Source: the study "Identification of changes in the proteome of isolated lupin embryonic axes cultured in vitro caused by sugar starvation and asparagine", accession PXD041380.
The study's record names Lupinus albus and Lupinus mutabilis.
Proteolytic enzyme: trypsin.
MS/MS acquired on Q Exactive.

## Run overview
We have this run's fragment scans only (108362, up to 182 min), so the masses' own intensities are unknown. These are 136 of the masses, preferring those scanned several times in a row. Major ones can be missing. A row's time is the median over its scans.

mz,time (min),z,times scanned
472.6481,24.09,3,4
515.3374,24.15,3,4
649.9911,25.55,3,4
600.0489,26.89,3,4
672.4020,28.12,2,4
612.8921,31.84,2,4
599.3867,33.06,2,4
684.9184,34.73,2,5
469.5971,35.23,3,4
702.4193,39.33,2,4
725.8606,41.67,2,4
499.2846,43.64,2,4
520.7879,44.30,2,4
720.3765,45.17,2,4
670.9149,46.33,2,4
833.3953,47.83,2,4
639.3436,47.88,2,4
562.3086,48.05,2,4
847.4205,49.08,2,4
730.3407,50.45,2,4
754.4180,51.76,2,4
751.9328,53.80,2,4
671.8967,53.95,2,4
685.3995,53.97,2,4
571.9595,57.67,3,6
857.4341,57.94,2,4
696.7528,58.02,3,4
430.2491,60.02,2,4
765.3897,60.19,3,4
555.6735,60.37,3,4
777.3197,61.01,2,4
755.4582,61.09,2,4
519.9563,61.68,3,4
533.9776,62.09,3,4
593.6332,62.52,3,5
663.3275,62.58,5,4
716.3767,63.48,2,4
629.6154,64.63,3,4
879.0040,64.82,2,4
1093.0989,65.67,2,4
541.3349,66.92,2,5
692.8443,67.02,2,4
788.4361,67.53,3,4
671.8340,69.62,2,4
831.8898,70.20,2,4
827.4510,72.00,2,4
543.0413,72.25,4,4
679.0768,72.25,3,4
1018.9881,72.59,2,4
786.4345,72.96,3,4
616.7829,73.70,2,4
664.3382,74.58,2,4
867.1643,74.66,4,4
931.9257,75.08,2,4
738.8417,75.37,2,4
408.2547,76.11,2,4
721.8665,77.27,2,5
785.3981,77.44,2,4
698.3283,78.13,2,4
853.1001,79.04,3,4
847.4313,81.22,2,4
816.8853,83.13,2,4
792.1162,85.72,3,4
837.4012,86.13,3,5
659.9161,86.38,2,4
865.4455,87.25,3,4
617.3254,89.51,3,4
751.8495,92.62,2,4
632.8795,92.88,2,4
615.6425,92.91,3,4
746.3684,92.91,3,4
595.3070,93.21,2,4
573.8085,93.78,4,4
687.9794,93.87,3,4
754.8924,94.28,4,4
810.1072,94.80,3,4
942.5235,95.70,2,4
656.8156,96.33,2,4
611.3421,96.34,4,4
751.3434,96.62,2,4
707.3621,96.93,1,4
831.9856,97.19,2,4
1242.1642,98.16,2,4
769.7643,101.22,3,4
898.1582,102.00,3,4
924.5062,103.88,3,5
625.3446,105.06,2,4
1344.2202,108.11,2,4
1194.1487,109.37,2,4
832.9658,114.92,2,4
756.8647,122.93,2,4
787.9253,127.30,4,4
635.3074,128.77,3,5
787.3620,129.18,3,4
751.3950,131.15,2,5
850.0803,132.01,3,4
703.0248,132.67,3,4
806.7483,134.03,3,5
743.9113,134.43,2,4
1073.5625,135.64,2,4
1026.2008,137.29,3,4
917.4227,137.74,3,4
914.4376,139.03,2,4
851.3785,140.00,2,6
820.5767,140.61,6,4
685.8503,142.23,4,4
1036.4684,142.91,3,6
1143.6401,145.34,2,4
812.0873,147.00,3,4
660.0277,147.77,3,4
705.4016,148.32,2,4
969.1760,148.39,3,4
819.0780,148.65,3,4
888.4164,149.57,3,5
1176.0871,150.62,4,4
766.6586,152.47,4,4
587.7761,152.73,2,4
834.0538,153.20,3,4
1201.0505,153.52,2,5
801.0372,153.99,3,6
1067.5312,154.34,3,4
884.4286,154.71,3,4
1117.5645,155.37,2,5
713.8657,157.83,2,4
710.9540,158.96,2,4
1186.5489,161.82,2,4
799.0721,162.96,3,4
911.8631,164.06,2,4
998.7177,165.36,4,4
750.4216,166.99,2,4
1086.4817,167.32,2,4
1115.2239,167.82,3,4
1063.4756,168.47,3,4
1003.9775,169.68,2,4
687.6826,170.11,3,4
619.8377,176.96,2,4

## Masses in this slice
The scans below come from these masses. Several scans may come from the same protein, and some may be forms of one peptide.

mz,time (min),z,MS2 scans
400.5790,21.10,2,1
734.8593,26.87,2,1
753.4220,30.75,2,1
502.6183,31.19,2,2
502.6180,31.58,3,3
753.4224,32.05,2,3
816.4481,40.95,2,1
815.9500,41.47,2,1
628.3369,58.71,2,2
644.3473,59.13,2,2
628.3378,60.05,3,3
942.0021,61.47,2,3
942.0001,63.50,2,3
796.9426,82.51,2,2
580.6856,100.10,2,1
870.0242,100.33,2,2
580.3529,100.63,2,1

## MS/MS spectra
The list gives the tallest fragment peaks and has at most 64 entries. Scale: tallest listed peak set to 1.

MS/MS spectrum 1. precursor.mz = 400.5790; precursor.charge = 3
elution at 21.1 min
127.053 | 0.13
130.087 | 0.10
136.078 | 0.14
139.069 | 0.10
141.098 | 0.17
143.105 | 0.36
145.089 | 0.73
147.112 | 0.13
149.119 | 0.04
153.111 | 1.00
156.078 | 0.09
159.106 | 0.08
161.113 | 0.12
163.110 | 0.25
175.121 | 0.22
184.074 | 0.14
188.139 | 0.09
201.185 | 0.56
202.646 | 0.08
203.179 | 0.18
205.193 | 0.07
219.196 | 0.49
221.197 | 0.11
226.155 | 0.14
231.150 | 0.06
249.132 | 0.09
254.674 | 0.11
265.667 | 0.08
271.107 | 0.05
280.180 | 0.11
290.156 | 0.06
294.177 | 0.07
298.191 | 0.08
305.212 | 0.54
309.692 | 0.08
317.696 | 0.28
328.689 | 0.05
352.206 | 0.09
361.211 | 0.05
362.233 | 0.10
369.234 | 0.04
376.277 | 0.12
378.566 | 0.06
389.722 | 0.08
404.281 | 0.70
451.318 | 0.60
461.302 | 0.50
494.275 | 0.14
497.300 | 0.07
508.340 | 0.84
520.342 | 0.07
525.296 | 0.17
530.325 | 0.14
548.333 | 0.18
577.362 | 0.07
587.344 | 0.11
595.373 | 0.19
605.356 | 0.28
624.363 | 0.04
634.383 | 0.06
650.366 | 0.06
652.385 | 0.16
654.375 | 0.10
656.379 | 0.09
Marked peaks:
451.318 y1 +K(itraq8)
508.340 y2 +G
254.674 y2(2+)
595.373 y3 +S
298.191 y3(2+)
404.281 b1 +(itraq8)-V
461.302 b2 +G
548.333 b3 +S
605.356 b4 +G
577.362 y3-18
634.383 y4-18
317.696 y4-18(2+)
361.211 y5-18(2+)
389.722 y6-18(2+)
530.325 b3-18
587.344 b4-18
520.342 a3
305.212 intact tag
Suggested sequence: (itraq8)-VGSGSGK(itraq8), 0.99
From: Peptidyl-prolyl cis-trans isomerase (O49886, Lupinus luteus)

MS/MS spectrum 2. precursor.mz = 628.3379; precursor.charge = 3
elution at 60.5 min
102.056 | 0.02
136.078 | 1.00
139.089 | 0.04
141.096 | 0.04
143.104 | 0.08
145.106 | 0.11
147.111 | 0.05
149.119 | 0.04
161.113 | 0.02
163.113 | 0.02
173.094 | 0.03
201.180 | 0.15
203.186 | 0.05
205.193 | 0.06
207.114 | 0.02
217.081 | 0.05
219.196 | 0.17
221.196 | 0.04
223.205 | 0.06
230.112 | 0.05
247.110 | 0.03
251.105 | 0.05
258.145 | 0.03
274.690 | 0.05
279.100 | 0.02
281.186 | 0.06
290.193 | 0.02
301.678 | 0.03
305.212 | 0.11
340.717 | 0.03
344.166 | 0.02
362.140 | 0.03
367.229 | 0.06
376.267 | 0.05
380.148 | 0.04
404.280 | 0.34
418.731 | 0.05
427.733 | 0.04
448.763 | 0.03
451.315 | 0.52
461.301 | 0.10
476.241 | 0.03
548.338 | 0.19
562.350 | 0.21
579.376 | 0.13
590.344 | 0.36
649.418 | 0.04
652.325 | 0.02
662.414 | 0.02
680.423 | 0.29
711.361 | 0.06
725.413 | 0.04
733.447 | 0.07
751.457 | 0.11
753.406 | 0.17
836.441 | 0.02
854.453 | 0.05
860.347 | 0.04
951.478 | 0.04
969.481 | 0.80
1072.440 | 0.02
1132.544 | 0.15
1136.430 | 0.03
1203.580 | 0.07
Marked peaks:
451.315 y1 +K(itraq8)
579.376 y2 +Q
290.193 y2(2+)
680.423 y3 +T
340.717 y3(2+)
751.457 y4 +A
404.280 b1 +(itraq8)-V
461.301 b2 +G
590.344 b3 +E
753.406 b4 +Y
854.453 b5 +T
969.481 b6 +D
1132.544 b7 +Y
1203.580 b8 +A
662.414 y3-18
733.447 y4-18
367.229 y4-18(2+)
448.763 y5-18(2+)
836.441 b5-18
951.478 b6-18
562.350 a3
725.413 a4
217.081 internal TD
230.112 internal TQ
102.056 imm. E
305.212 intact tag
Suggested sequence: (itraq8)-VGEYTDYATQK(itraq8), 0.99
From: Late embryogenesis abundant protein ECP63-like domain-containing protein (LLUT_LOCUS17989, A0AAV1X5B3, Lupinus luteus)

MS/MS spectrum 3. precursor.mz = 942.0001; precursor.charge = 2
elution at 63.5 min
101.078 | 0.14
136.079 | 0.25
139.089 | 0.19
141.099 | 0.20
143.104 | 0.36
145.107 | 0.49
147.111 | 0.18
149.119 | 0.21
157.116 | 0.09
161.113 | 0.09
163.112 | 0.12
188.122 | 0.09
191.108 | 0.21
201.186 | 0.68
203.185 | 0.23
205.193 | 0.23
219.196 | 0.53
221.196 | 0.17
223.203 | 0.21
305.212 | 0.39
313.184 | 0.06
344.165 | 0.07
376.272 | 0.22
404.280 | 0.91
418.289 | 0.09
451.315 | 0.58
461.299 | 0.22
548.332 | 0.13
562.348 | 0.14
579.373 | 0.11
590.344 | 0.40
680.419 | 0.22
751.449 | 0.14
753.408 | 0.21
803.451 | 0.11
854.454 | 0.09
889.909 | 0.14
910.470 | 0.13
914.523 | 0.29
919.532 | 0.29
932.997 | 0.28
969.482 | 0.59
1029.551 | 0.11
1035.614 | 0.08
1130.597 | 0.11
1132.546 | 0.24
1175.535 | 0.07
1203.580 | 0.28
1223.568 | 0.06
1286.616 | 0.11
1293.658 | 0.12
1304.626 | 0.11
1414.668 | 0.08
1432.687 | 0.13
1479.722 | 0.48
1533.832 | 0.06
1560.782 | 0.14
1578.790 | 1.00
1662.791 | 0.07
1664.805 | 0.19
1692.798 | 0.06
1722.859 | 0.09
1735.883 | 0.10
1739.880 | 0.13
The same neutral mass as scan 2, at another charge, but 3 min later. Recurring here: scan 2's b4, b5, b6, b7, b8, y1, y2 and y3.
Marked peaks:
451.315 y1 +K(itraq8)
579.373 y2 +Q
680.419 y3 +T
914.523 y5 +YA
1029.551 y6 +D
1130.597 y7 +T
1293.658 y8 +Y
1479.722 y10 +GE
404.280 b1 +(itraq8)-V
461.299 b2 +G
590.344 b3 +E
753.408 b4 +Y
854.454 b5 +T
969.482 b6 +D
1132.546 b7 +Y
1203.580 b8 +A
1304.626 b9 +T
1432.687 b10 +Q
1286.616 b9-18
1414.668 b10-18
562.348 a3
932.997 parent-18(2+)
305.212 intact tag
Suggested sequence: (itraq8)-VGEYTDYATQK(itraq8), 0.99
From: Late embryogenesis abundant protein ECP63-like domain-containing protein (LLUT_LOCUS17989, A0AAV1X5B3, Lupinus luteus)

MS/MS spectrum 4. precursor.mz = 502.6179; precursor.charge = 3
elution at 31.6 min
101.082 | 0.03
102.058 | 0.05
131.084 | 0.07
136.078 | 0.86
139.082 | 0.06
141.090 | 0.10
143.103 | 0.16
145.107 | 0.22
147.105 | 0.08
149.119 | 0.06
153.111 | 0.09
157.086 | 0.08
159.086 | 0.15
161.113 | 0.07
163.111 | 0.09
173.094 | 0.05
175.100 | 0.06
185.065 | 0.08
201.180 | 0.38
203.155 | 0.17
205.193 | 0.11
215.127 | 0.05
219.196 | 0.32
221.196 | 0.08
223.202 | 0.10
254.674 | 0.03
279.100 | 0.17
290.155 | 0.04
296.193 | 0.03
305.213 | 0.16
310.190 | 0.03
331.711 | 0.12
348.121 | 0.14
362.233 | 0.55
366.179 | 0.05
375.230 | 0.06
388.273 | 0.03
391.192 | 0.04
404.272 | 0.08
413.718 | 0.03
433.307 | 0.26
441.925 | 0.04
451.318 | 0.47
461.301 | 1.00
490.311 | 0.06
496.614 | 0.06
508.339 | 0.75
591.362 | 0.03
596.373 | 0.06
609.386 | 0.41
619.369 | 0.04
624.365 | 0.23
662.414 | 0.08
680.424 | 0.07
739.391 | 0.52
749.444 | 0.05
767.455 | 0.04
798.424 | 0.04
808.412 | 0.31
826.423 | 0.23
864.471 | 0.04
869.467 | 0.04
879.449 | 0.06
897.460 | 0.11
Marked peaks:
451.318 y1 +K(itraq8)
508.339 y2 +G
254.674 y2(2+)
609.386 y3 +T
680.424 y4 +A
767.455 y5 +S
362.233 b1 +(itraq8)-G
461.301 b2 +V
624.365 b3 +Y
739.391 b4 +D
826.423 b5 +S
897.460 b6 +A
296.193 y3-18(2+)
662.414 y4-18
331.711 y4-18(2+)
749.444 y5-18
375.230 y5-18(2+)
864.471 y6-18
808.412 b5-18
879.449 b6-18
433.307 a2
596.373 a3
798.424 a5
869.467 a6
496.614 parent-18(3+)
305.213 intact tag
Suggested sequence: (itraq8)-GVYDSATGK(itraq8), 0.99
From: Late embryogenesis abundant protein ECP63-like domain-containing protein (LLUT_LOCUS17989, A0AAV1X5B3, Lupinus luteus)

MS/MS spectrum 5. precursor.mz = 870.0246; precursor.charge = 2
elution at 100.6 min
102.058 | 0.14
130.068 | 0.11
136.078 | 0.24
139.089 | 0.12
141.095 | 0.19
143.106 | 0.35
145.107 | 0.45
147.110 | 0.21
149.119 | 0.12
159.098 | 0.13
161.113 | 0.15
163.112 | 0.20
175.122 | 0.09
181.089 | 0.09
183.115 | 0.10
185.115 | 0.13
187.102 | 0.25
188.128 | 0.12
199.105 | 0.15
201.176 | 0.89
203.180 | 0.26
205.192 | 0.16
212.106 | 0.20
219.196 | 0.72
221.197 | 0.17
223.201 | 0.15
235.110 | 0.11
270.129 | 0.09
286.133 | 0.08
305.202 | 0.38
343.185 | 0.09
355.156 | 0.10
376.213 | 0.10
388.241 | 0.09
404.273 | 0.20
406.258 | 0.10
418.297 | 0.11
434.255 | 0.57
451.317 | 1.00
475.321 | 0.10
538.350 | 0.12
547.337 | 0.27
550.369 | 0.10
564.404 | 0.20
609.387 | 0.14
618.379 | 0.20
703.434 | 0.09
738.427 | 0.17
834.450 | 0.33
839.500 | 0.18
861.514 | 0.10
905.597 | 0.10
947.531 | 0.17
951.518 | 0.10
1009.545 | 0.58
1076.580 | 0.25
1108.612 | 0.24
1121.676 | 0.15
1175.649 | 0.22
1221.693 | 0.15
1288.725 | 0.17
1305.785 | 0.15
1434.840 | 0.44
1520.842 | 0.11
Marked peaks:
451.317 y1 +K(itraq8)
564.404 y2 +L
905.597 y5 +IEV
1121.676 y7 +TD
1305.785 y9 +LA
434.255 b1 +(itraq8)-E
547.337 b2 +L
618.379 b3 +A
834.450 b5 +TD
947.531 b6 +I
1076.580 b7 +E
1175.649 b8 +V
1288.725 b9 +L
406.258 a1
861.514 parent-17(2+)
Suggested sequence: (itraq8)-ELATDIEVLK(itraq8), 0.99
From: Cyanobacterial aminoacyl-tRNA synthetase CAAD domain-containing protein (LLUT_LOCUS16400, A0AAV1X144, Lupinus luteus)

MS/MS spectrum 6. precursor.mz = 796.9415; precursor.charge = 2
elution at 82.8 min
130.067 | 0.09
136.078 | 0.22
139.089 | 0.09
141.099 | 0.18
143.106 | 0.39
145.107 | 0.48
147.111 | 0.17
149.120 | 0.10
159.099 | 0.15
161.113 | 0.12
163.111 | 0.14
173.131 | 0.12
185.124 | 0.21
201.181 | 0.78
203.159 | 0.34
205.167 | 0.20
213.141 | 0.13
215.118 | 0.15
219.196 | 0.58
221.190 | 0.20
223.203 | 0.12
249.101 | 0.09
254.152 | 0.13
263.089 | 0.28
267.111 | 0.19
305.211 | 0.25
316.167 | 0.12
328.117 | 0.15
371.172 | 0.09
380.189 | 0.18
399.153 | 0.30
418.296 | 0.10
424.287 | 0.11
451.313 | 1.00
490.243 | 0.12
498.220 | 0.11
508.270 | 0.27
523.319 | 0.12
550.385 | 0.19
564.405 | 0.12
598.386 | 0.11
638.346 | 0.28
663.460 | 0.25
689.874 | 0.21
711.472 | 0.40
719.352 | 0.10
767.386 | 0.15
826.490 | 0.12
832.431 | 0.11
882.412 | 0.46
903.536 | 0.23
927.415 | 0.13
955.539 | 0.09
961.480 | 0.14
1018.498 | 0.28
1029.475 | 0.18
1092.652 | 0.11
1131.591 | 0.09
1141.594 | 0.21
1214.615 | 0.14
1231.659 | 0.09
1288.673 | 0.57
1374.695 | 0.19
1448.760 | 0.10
Marked peaks:
451.313 y1 +K(itraq8)
564.405 y2 +I
711.472 y3 +F
826.490 y4 +N(deam)
955.539 y5 +E
1141.594 y7 +AD
523.319 b2 +(itraq8)-FA
638.346 b3 +D
767.386 b4 +E
882.412 b5 +N(deam)
1029.475 b6 +F
424.287 a1
305.211 intact tag
Suggested sequence: (itraq8)-FADEN(deam)FIK(itraq8), 0.99
From: Peptidyl-prolyl cis-trans isomerase (O49886, Lupinus luteus)

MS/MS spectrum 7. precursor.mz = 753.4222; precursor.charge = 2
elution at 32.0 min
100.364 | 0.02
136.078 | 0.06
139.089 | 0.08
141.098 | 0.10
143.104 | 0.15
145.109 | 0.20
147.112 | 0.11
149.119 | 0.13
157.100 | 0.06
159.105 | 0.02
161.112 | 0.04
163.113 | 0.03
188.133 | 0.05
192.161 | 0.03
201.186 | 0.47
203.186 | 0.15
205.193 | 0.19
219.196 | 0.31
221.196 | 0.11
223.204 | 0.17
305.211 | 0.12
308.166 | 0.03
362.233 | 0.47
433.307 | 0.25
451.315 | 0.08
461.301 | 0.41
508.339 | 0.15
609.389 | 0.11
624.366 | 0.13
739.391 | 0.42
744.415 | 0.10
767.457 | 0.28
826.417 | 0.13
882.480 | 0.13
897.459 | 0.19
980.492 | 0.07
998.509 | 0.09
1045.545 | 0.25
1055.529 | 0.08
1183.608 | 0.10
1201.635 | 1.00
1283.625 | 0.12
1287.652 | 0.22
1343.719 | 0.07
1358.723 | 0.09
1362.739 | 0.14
The same neutral mass as scan 4, in a different charge state and at about the same time. Shared peaks include scan 4's b3, b4, b5, b6, y1, y2, y3 and y5.
Marked peaks:
451.315 y1 +K(itraq8)
508.339 y2 +G
609.389 y3 +T
767.457 y5 +SA
882.480 y6 +D
1045.545 y7 +Y
362.233 b1 +(itraq8)-G
461.301 b2 +V
624.366 b3 +Y
739.391 b4 +D
826.417 b5 +S
897.459 b6 +A
998.509 b7 +T
1055.529 b8 +G
980.492 b7-18
433.307 a2
744.415 parent-18(2+)
305.211 intact tag
Suggested sequence: (itraq8)-GVYDSATGK(itraq8), 0.99
From: Late embryogenesis abundant protein ECP63-like domain-containing protein (LLUT_LOCUS17989, A0AAV1X5B3, Lupinus luteus)

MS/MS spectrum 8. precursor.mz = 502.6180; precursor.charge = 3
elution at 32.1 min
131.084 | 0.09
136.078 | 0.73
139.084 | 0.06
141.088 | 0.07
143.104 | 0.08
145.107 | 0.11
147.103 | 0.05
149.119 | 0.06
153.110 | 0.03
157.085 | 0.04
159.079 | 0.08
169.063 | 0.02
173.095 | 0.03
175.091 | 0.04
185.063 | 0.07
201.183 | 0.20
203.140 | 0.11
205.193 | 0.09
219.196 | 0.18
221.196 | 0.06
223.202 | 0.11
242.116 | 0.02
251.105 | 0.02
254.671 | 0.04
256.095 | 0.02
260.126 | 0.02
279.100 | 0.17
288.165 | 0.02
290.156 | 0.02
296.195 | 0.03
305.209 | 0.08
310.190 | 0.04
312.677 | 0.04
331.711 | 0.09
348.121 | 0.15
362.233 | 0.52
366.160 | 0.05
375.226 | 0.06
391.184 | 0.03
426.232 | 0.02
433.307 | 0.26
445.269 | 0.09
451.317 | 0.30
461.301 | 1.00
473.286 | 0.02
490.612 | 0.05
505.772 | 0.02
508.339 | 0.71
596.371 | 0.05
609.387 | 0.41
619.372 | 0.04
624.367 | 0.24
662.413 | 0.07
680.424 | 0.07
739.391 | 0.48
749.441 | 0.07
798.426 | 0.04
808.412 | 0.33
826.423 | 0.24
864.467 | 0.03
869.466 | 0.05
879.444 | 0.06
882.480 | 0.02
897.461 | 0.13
The same precursor as scan 4. The peaks in common include that scan's b4, b5, b6, y1, y2, y2(2+), y3 and y4.
Marked peaks:
451.317 y1 +K(itraq8)
508.339 y2 +G
254.671 y2(2+)
609.387 y3 +T
680.424 y4 +A
882.480 y6 +DS
362.233 b1 +(itraq8)-G
461.301 b2 +V
624.367 b3 +Y
739.391 b4 +D
826.423 b5 +S
897.461 b6 +A
296.195 y3-18(2+)
662.413 y4-18
331.711 y4-18(2+)
749.441 y5-18
375.226 y5-18(2+)
864.467 y6-18
808.412 b5-18
879.444 b6-18
433.307 a2
596.371 a3
798.426 a5
869.466 a6
260.126 internal SAT
Suggested sequence: (itraq8)-GVYDSATGK(itraq8), 0.99
From: Late embryogenesis abundant protein ECP63-like domain-containing protein (LLUT_LOCUS17989, A0AAV1X5B3, Lupinus luteus)

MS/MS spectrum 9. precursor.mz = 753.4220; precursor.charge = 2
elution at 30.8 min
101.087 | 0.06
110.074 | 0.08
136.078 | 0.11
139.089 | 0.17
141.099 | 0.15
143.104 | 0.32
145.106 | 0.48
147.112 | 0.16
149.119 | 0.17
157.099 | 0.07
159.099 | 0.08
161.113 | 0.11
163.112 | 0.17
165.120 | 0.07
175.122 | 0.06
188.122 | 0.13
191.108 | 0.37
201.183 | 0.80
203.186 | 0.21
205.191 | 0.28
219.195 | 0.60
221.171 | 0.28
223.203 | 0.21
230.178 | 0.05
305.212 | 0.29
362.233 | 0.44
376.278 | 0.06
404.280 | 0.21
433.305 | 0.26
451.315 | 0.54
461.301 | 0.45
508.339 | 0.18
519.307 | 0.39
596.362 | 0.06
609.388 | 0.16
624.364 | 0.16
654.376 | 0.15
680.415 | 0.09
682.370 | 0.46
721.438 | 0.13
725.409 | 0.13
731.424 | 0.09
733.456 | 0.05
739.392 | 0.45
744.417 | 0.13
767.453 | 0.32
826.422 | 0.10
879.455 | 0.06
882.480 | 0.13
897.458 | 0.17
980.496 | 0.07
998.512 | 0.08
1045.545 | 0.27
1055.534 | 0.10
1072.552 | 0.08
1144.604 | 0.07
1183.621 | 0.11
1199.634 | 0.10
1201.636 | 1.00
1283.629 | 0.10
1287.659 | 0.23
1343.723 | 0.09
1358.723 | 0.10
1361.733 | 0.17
The same precursor as scan 7. Recurring here: scan 7's b7, b8, y1, y2, y3, y5, y6 and y7.
Marked peaks:
451.315 y1 +K(itraq8)
508.339 y2 +G
609.388 y3 +T
767.453 y5 +SA
882.480 y6 +D
1045.545 y7 +Y
1144.604 y8 +V
362.233 b1 +(itraq8)-G
461.301 b2 +V
624.364 b3 +Y
739.392 b4 +D
826.422 b5 +S
897.458 b6 +A
998.512 b7 +T
1055.534 b8 +G
879.455 b6-18
980.496 b7-18
433.305 a2
744.417 parent-18(2+)
305.212 intact tag
Suggested sequence: (itraq8)-GVYDSATGK(itraq8), 0.99
From: Late embryogenesis abundant protein ECP63-like domain-containing protein (LLUT_LOCUS17989, A0AAV1X5B3, Lupinus luteus)

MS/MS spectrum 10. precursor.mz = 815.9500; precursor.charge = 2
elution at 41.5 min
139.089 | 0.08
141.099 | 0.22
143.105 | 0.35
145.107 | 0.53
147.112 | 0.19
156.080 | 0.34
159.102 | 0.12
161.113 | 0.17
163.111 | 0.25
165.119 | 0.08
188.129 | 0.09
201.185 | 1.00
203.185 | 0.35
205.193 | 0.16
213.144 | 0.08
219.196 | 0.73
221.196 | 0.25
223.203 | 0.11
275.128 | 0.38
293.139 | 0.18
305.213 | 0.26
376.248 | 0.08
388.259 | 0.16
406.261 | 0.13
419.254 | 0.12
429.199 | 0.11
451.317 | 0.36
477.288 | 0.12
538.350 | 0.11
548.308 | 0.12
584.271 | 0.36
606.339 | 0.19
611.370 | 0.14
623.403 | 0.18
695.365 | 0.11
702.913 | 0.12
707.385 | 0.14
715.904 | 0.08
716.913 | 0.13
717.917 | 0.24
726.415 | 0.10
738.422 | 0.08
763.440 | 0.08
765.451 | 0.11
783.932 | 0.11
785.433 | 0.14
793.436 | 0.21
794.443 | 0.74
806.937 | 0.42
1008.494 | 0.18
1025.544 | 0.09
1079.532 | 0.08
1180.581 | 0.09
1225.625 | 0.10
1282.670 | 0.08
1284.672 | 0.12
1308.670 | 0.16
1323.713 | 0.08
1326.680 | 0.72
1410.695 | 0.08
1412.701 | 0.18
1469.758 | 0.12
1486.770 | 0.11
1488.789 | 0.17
Marked peaks:
451.317 y1 +K(itraq8)
623.403 y3 +AT
738.422 y4 +D
1025.544 y6 +TW
1225.625 y8 +AE
406.261 b1 +(itraq8)-T
606.339 b3 +AE
707.385 b4 +T
1008.494 b6 +WD
1079.532 b7 +A
1180.581 b8 +T
806.937 parent-18(2+)
305.213 intact tag
Suggested sequence: (itraq8)-TAETWDATK(itraq8), 0.99
From: Late embryogenesis abundant protein ECP63-like domain-containing protein (LLUT_LOCUS17989, A0AAV1X5B3, Lupinus luteus)

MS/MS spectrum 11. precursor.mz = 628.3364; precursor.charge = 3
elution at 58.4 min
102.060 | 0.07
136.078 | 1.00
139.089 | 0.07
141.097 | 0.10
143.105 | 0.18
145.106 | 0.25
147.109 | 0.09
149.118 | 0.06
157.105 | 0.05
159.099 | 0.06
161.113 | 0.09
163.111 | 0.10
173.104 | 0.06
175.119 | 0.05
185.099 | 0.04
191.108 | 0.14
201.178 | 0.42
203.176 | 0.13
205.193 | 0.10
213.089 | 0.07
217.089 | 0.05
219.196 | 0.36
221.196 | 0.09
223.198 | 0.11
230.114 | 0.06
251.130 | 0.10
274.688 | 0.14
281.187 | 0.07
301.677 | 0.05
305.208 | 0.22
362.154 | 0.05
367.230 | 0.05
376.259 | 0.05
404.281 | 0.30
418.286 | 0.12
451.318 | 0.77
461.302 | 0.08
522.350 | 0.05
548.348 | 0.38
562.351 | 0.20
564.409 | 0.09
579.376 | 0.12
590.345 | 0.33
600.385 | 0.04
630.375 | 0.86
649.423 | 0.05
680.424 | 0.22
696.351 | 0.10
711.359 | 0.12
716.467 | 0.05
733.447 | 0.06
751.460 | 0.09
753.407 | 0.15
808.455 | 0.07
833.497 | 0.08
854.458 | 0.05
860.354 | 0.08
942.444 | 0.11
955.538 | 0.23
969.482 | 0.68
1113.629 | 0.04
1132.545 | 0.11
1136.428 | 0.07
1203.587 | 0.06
The same neutral mass as scan 3, at another charge, but 5 min earlier. The peaks in common include scan 3's b4, b5, b6, b7, b8, y1, y2 and y3.
Marked peaks:
451.318 y1 +K(itraq8)
579.376 y2 +Q
680.424 y3 +T
751.460 y4 +A
404.281 b1 +(itraq8)-V
461.302 b2 +G
590.345 b3 +E
753.407 b4 +Y
854.458 b5 +T
969.482 b6 +D
1132.545 b7 +Y
1203.587 b8 +A
733.447 y4-18
367.230 y4-18(2+)
562.351 a3
230.114 internal TQ
Suggested sequence: (itraq8)-VGEYTDYATQK(itraq8), 0.99
From: Late embryogenesis abundant protein ECP63-like domain-containing protein (LLUT_LOCUS17989, A0AAV1X5B3, Lupinus luteus)

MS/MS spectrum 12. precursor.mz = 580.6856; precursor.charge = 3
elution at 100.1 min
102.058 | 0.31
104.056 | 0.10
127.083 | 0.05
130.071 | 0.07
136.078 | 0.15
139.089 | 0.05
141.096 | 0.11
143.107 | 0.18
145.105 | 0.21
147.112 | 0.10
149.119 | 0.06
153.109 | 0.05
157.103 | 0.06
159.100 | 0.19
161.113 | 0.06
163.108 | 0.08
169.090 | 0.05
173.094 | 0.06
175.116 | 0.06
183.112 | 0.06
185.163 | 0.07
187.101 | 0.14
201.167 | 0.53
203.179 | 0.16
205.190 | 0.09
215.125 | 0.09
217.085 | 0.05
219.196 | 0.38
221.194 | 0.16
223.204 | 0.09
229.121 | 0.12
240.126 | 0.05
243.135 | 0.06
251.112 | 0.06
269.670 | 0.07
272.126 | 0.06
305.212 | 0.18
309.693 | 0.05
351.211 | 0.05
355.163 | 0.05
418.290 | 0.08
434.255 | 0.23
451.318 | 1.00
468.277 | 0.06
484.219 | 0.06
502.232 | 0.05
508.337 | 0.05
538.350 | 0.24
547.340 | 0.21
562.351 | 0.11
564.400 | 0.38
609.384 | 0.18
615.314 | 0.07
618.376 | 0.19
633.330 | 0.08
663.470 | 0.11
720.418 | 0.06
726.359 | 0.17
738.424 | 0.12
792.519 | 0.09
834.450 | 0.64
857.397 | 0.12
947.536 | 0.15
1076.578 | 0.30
Marked peaks:
451.318 y1 +K(itraq8)
564.400 y2 +L
663.470 y3 +V
792.519 y4 +E
434.255 b1 +(itraq8)-E
547.340 b2 +L
618.376 b3 +A
834.450 b5 +TD
947.536 b6 +I
1076.578 b7 +E
305.212 intact tag
Suggested sequence: (itraq8)-ELATDIEVLK(itraq8) selected as M+1, 0.99
From: Cyanobacterial aminoacyl-tRNA synthetase CAAD domain-containing protein (LLUT_LOCUS16400, A0AAV1X144, Lupinus luteus)

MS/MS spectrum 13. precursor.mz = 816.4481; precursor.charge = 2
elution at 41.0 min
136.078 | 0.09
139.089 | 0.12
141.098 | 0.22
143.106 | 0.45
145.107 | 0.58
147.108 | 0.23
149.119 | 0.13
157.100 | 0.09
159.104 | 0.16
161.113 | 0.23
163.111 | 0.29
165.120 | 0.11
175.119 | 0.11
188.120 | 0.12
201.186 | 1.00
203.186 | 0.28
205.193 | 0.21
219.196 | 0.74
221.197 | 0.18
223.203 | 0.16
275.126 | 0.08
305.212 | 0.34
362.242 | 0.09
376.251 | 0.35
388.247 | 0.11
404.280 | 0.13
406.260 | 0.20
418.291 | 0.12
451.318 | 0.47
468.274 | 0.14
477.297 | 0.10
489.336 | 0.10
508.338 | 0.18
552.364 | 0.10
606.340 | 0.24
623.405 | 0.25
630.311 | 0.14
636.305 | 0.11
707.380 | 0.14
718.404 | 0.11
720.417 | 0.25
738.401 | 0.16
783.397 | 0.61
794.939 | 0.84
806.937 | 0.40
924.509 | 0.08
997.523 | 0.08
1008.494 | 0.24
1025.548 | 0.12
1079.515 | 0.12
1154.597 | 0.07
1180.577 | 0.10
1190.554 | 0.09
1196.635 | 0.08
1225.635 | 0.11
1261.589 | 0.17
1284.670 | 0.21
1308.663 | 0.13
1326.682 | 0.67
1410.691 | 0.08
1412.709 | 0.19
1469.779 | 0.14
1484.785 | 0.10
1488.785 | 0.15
Marked peaks:
451.318 y1 +K(itraq8)
552.364 y2 +T
623.405 y3 +A
924.509 y5 +WD
1025.548 y6 +T
1154.597 y7 +E
1225.635 y8 +A
406.260 b1 +(itraq8)-T
477.297 b2 +A
606.340 b3 +E
707.380 b4 +T
1008.494 b6 +WD
1180.577 b8 +AT
720.417 y4-18
806.937 parent-18(2+)
305.212 intact tag
Suggested sequence: (itraq8)-TAETWDATK(itraq8) selected as M+1, 0.99
From: Late embryogenesis abundant protein ECP63-like domain-containing protein (LLUT_LOCUS17989, A0AAV1X5B3, Lupinus luteus)

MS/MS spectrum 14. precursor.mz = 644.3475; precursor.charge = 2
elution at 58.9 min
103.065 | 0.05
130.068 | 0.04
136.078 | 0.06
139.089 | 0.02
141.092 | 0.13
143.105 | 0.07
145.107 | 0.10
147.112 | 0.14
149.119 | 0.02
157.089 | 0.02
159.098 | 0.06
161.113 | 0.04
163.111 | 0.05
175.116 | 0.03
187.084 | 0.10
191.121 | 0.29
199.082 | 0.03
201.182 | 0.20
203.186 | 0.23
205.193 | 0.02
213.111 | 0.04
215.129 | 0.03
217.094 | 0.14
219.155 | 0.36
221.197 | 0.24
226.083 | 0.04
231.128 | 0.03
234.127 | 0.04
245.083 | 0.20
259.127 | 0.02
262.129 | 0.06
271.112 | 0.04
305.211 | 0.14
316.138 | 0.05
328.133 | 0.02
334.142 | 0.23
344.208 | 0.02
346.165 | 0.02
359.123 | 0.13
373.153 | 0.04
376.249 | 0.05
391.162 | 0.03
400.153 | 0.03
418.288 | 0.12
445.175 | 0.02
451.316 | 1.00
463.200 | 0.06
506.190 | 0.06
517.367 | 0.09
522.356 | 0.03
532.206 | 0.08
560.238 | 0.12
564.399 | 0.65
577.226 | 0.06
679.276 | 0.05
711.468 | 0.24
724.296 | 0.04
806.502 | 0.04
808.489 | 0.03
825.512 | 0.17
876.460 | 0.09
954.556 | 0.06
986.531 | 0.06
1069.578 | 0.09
Compared with scan 6, the neutral mass is about 305.19 Da lighter. The peaks in common include scan 6's y1, y2 and y3. Shifted by that mass: scan 6's b5 to 577.226, b6 to 724.296.
Marked peaks:
451.316 y1 +K(itraq8)
564.399 y2 +I
711.468 y3 +F
825.512 y4 +N
954.556 y5 +E
1069.578 y6 +D
334.142 b3 +FAD
577.226 b5 +EN
724.296 b6 +F
808.489 y4-17
445.175 b4-18
191.121 a2
373.153 internal ENF-18
391.162 internal ENF
506.190 internal DENF
305.211 intact tag
Suggested sequence: FADENFIK(itraq8), 0.99
From: Peptidyl-prolyl cis-trans isomerase (O49886, Lupinus luteus)

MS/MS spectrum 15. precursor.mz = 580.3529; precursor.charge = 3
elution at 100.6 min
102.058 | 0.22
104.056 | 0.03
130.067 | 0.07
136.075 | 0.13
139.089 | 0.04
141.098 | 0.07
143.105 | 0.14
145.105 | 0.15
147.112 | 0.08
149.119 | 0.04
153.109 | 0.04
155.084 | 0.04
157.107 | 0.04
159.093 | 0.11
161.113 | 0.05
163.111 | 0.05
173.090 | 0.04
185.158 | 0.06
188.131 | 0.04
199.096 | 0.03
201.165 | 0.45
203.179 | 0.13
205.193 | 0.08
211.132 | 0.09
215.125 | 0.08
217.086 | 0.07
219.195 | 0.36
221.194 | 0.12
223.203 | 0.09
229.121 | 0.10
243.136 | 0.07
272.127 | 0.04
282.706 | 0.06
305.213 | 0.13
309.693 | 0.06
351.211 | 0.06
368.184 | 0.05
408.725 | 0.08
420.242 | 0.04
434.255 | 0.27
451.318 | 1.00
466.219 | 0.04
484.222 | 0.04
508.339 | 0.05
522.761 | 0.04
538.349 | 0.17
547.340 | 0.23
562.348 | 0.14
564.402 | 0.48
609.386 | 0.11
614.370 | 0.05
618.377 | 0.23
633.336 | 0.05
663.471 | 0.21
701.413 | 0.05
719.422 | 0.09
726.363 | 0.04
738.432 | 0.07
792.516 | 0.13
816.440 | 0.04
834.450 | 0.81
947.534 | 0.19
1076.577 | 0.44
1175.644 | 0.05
The same neutral mass as scan 5, at another charge and at about the same time. The peaks in common include that scan's b2, b3, b5, b6, b7, b8, y1 and y2.
Marked peaks:
451.318 y1 +K(itraq8)
564.402 y2 +L
282.706 y2(2+)
663.471 y3 +V
792.516 y4 +E
434.255 b1 +(itraq8)-E
547.340 b2 +L
618.377 b3 +A
719.422 b4 +T
834.450 b5 +D
947.534 b6 +I
1076.577 b7 +E
1175.644 b8 +V
701.413 b4-18
816.440 b5-18
243.136 internal IE
305.213 intact tag
Suggested sequence: (itraq8)-ELATDIEVLK(itraq8), 0.99
From: Cyanobacterial aminoacyl-tRNA synthetase CAAD domain-containing protein (LLUT_LOCUS16400, A0AAV1X144, Lupinus luteus)

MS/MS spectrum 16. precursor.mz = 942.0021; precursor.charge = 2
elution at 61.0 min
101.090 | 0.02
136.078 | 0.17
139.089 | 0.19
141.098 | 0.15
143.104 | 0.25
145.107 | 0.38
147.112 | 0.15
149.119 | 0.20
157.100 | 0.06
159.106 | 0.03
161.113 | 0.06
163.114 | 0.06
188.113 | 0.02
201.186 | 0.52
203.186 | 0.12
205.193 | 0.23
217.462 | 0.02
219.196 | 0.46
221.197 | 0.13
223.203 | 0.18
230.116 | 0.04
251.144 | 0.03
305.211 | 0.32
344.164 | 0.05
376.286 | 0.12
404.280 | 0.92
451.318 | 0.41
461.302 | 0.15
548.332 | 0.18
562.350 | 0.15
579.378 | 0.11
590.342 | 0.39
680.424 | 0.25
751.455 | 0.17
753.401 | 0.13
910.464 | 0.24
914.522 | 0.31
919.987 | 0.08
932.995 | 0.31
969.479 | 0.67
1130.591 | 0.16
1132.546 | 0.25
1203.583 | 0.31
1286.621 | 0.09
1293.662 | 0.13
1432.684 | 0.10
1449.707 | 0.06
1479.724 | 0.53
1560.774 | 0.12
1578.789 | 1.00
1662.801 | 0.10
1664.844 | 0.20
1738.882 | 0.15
The same neutral mass as scan 2, in a different charge state and at about the same time. Shared peaks include that scan's b4, b6, b7, b8, y1, y2, y3 and y4.
Marked peaks:
451.318 y1 +K(itraq8)
579.378 y2 +Q
680.424 y3 +T
751.455 y4 +A
914.522 y5 +Y
1130.591 y7 +TD
1293.662 y8 +Y
1479.724 y10 +GE
404.280 b1 +(itraq8)-V
461.302 b2 +G
590.342 b3 +E
753.401 b4 +Y
969.479 b6 +TD
1132.546 b7 +Y
1203.583 b8 +A
1432.684 b10 +TQ
1286.621 b9-18
376.286 a1
562.350 a3
932.995 parent-18(2+)
136.078 imm. Y
305.211 intact tag
Suggested sequence: (itraq8)-VGEYTDYATQK(itraq8), 0.99
From: Late embryogenesis abundant protein ECP63-like domain-containing protein (LLUT_LOCUS17989, A0AAV1X5B3, Lupinus luteus)

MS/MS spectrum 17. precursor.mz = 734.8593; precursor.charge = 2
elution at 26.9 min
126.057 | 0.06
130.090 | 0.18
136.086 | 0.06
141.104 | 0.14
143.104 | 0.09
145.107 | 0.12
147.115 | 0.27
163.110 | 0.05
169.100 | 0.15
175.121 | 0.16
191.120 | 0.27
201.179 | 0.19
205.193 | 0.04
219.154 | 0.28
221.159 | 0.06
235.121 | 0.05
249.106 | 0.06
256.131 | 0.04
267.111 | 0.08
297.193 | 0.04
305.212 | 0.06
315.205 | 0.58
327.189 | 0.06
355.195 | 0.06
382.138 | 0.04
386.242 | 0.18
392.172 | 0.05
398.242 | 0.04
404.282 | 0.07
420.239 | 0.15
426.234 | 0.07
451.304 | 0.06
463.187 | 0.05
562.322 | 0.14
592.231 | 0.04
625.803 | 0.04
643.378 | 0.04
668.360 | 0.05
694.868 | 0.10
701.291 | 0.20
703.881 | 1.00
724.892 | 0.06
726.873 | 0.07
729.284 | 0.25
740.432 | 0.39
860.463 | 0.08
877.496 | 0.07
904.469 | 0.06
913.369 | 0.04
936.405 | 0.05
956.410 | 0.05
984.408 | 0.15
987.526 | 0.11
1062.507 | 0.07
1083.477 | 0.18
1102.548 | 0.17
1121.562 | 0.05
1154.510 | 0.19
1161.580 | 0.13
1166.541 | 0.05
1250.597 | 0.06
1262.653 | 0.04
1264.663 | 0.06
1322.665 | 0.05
Marked peaks: no assignments
Suggested sequence: no confident match

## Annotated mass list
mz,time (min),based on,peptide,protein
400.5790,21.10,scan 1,(itraq8)-VGSGSGK(itraq8),Peptidyl-prolyl cis-trans isomerase (O49886)
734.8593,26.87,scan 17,not assigned,-
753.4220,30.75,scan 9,(itraq8)-GVYDSATGK(itraq8),Late embryogenesis abundant protein ECP63-like domain-containing protein (A0AAV1X5B3)
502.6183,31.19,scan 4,(itraq8)-GVYDSATGK(itraq8),Late embryogenesis abundant protein ECP63-like domain-containing protein (A0AAV1X5B3)
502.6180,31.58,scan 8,(itraq8)-GVYDSATGK(itraq8),Late embryogenesis abundant protein ECP63-like domain-containing protein (A0AAV1X5B3)
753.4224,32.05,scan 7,(itraq8)-GVYDSATGK(itraq8),Late embryogenesis abundant protein ECP63-like domain-containing protein (A0AAV1X5B3)
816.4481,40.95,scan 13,(itraq8)-TAETWDATK(itraq8) selected as M+1,Late embryogenesis abundant protein ECP63-like domain-containing protein (A0AAV1X5B3)
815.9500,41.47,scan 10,(itraq8)-TAETWDATK(itraq8),Late embryogenesis abundant protein ECP63-like domain-containing protein (A0AAV1X5B3)
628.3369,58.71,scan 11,(itraq8)-VGEYTDYATQK(itraq8),Late embryogenesis abundant protein ECP63-like domain-containing protein (A0AAV1X5B3)
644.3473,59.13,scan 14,FADENFIK(itraq8),Peptidyl-prolyl cis-trans isomerase (O49886)
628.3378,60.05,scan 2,(itraq8)-VGEYTDYATQK(itraq8),Late embryogenesis abundant protein ECP63-like domain-containing protein (A0AAV1X5B3)
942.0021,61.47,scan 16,(itraq8)-VGEYTDYATQK(itraq8),Late embryogenesis abundant protein ECP63-like domain-containing protein (A0AAV1X5B3)
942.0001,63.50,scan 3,(itraq8)-VGEYTDYATQK(itraq8),Late embryogenesis abundant protein ECP63-like domain-containing protein (A0AAV1X5B3)
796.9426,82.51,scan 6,(itraq8)-FADEN(deam)FIK(itraq8),Peptidyl-prolyl cis-trans isomerase (O49886)
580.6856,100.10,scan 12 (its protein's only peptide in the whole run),(itraq8)-ELATDIEVLK(itraq8) selected as M+1,Cyanobacterial aminoacyl-tRNA synthetase CAAD domain-containing protein (A0AAV1X144) (rests on one peptide)
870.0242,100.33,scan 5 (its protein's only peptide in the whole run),(itraq8)-ELATDIEVLK(itraq8),Cyanobacterial aminoacyl-tRNA synthetase CAAD domain-containing protein (A0AAV1X144) (rests on one peptide)
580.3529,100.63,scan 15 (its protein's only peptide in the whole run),(itraq8)-ELATDIEVLK(itraq8),Cyanobacterial aminoacyl-tRNA synthetase CAAD domain-containing protein (A0AAV1X144) (rests on one peptide)

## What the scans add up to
- Scans 1, 6 and 14: 2 peptides of Peptidyl-prolyl cis-trans isomerase (O49886, Lupinus luteus). These scans cover residues 90-97 and 152-158 of its 172 residues.
- Scans 2, 3, 4, 7, 8, 9, 10, 11, 13 and 16: 3 peptides of Late embryogenesis abundant protein ECP63-like domain-containing protein (LLUT_LOCUS17989, A0AAV1X5B3, Lupinus luteus). These scans cover residues 108-116, 135-145 and 241-249 of its 600 residues.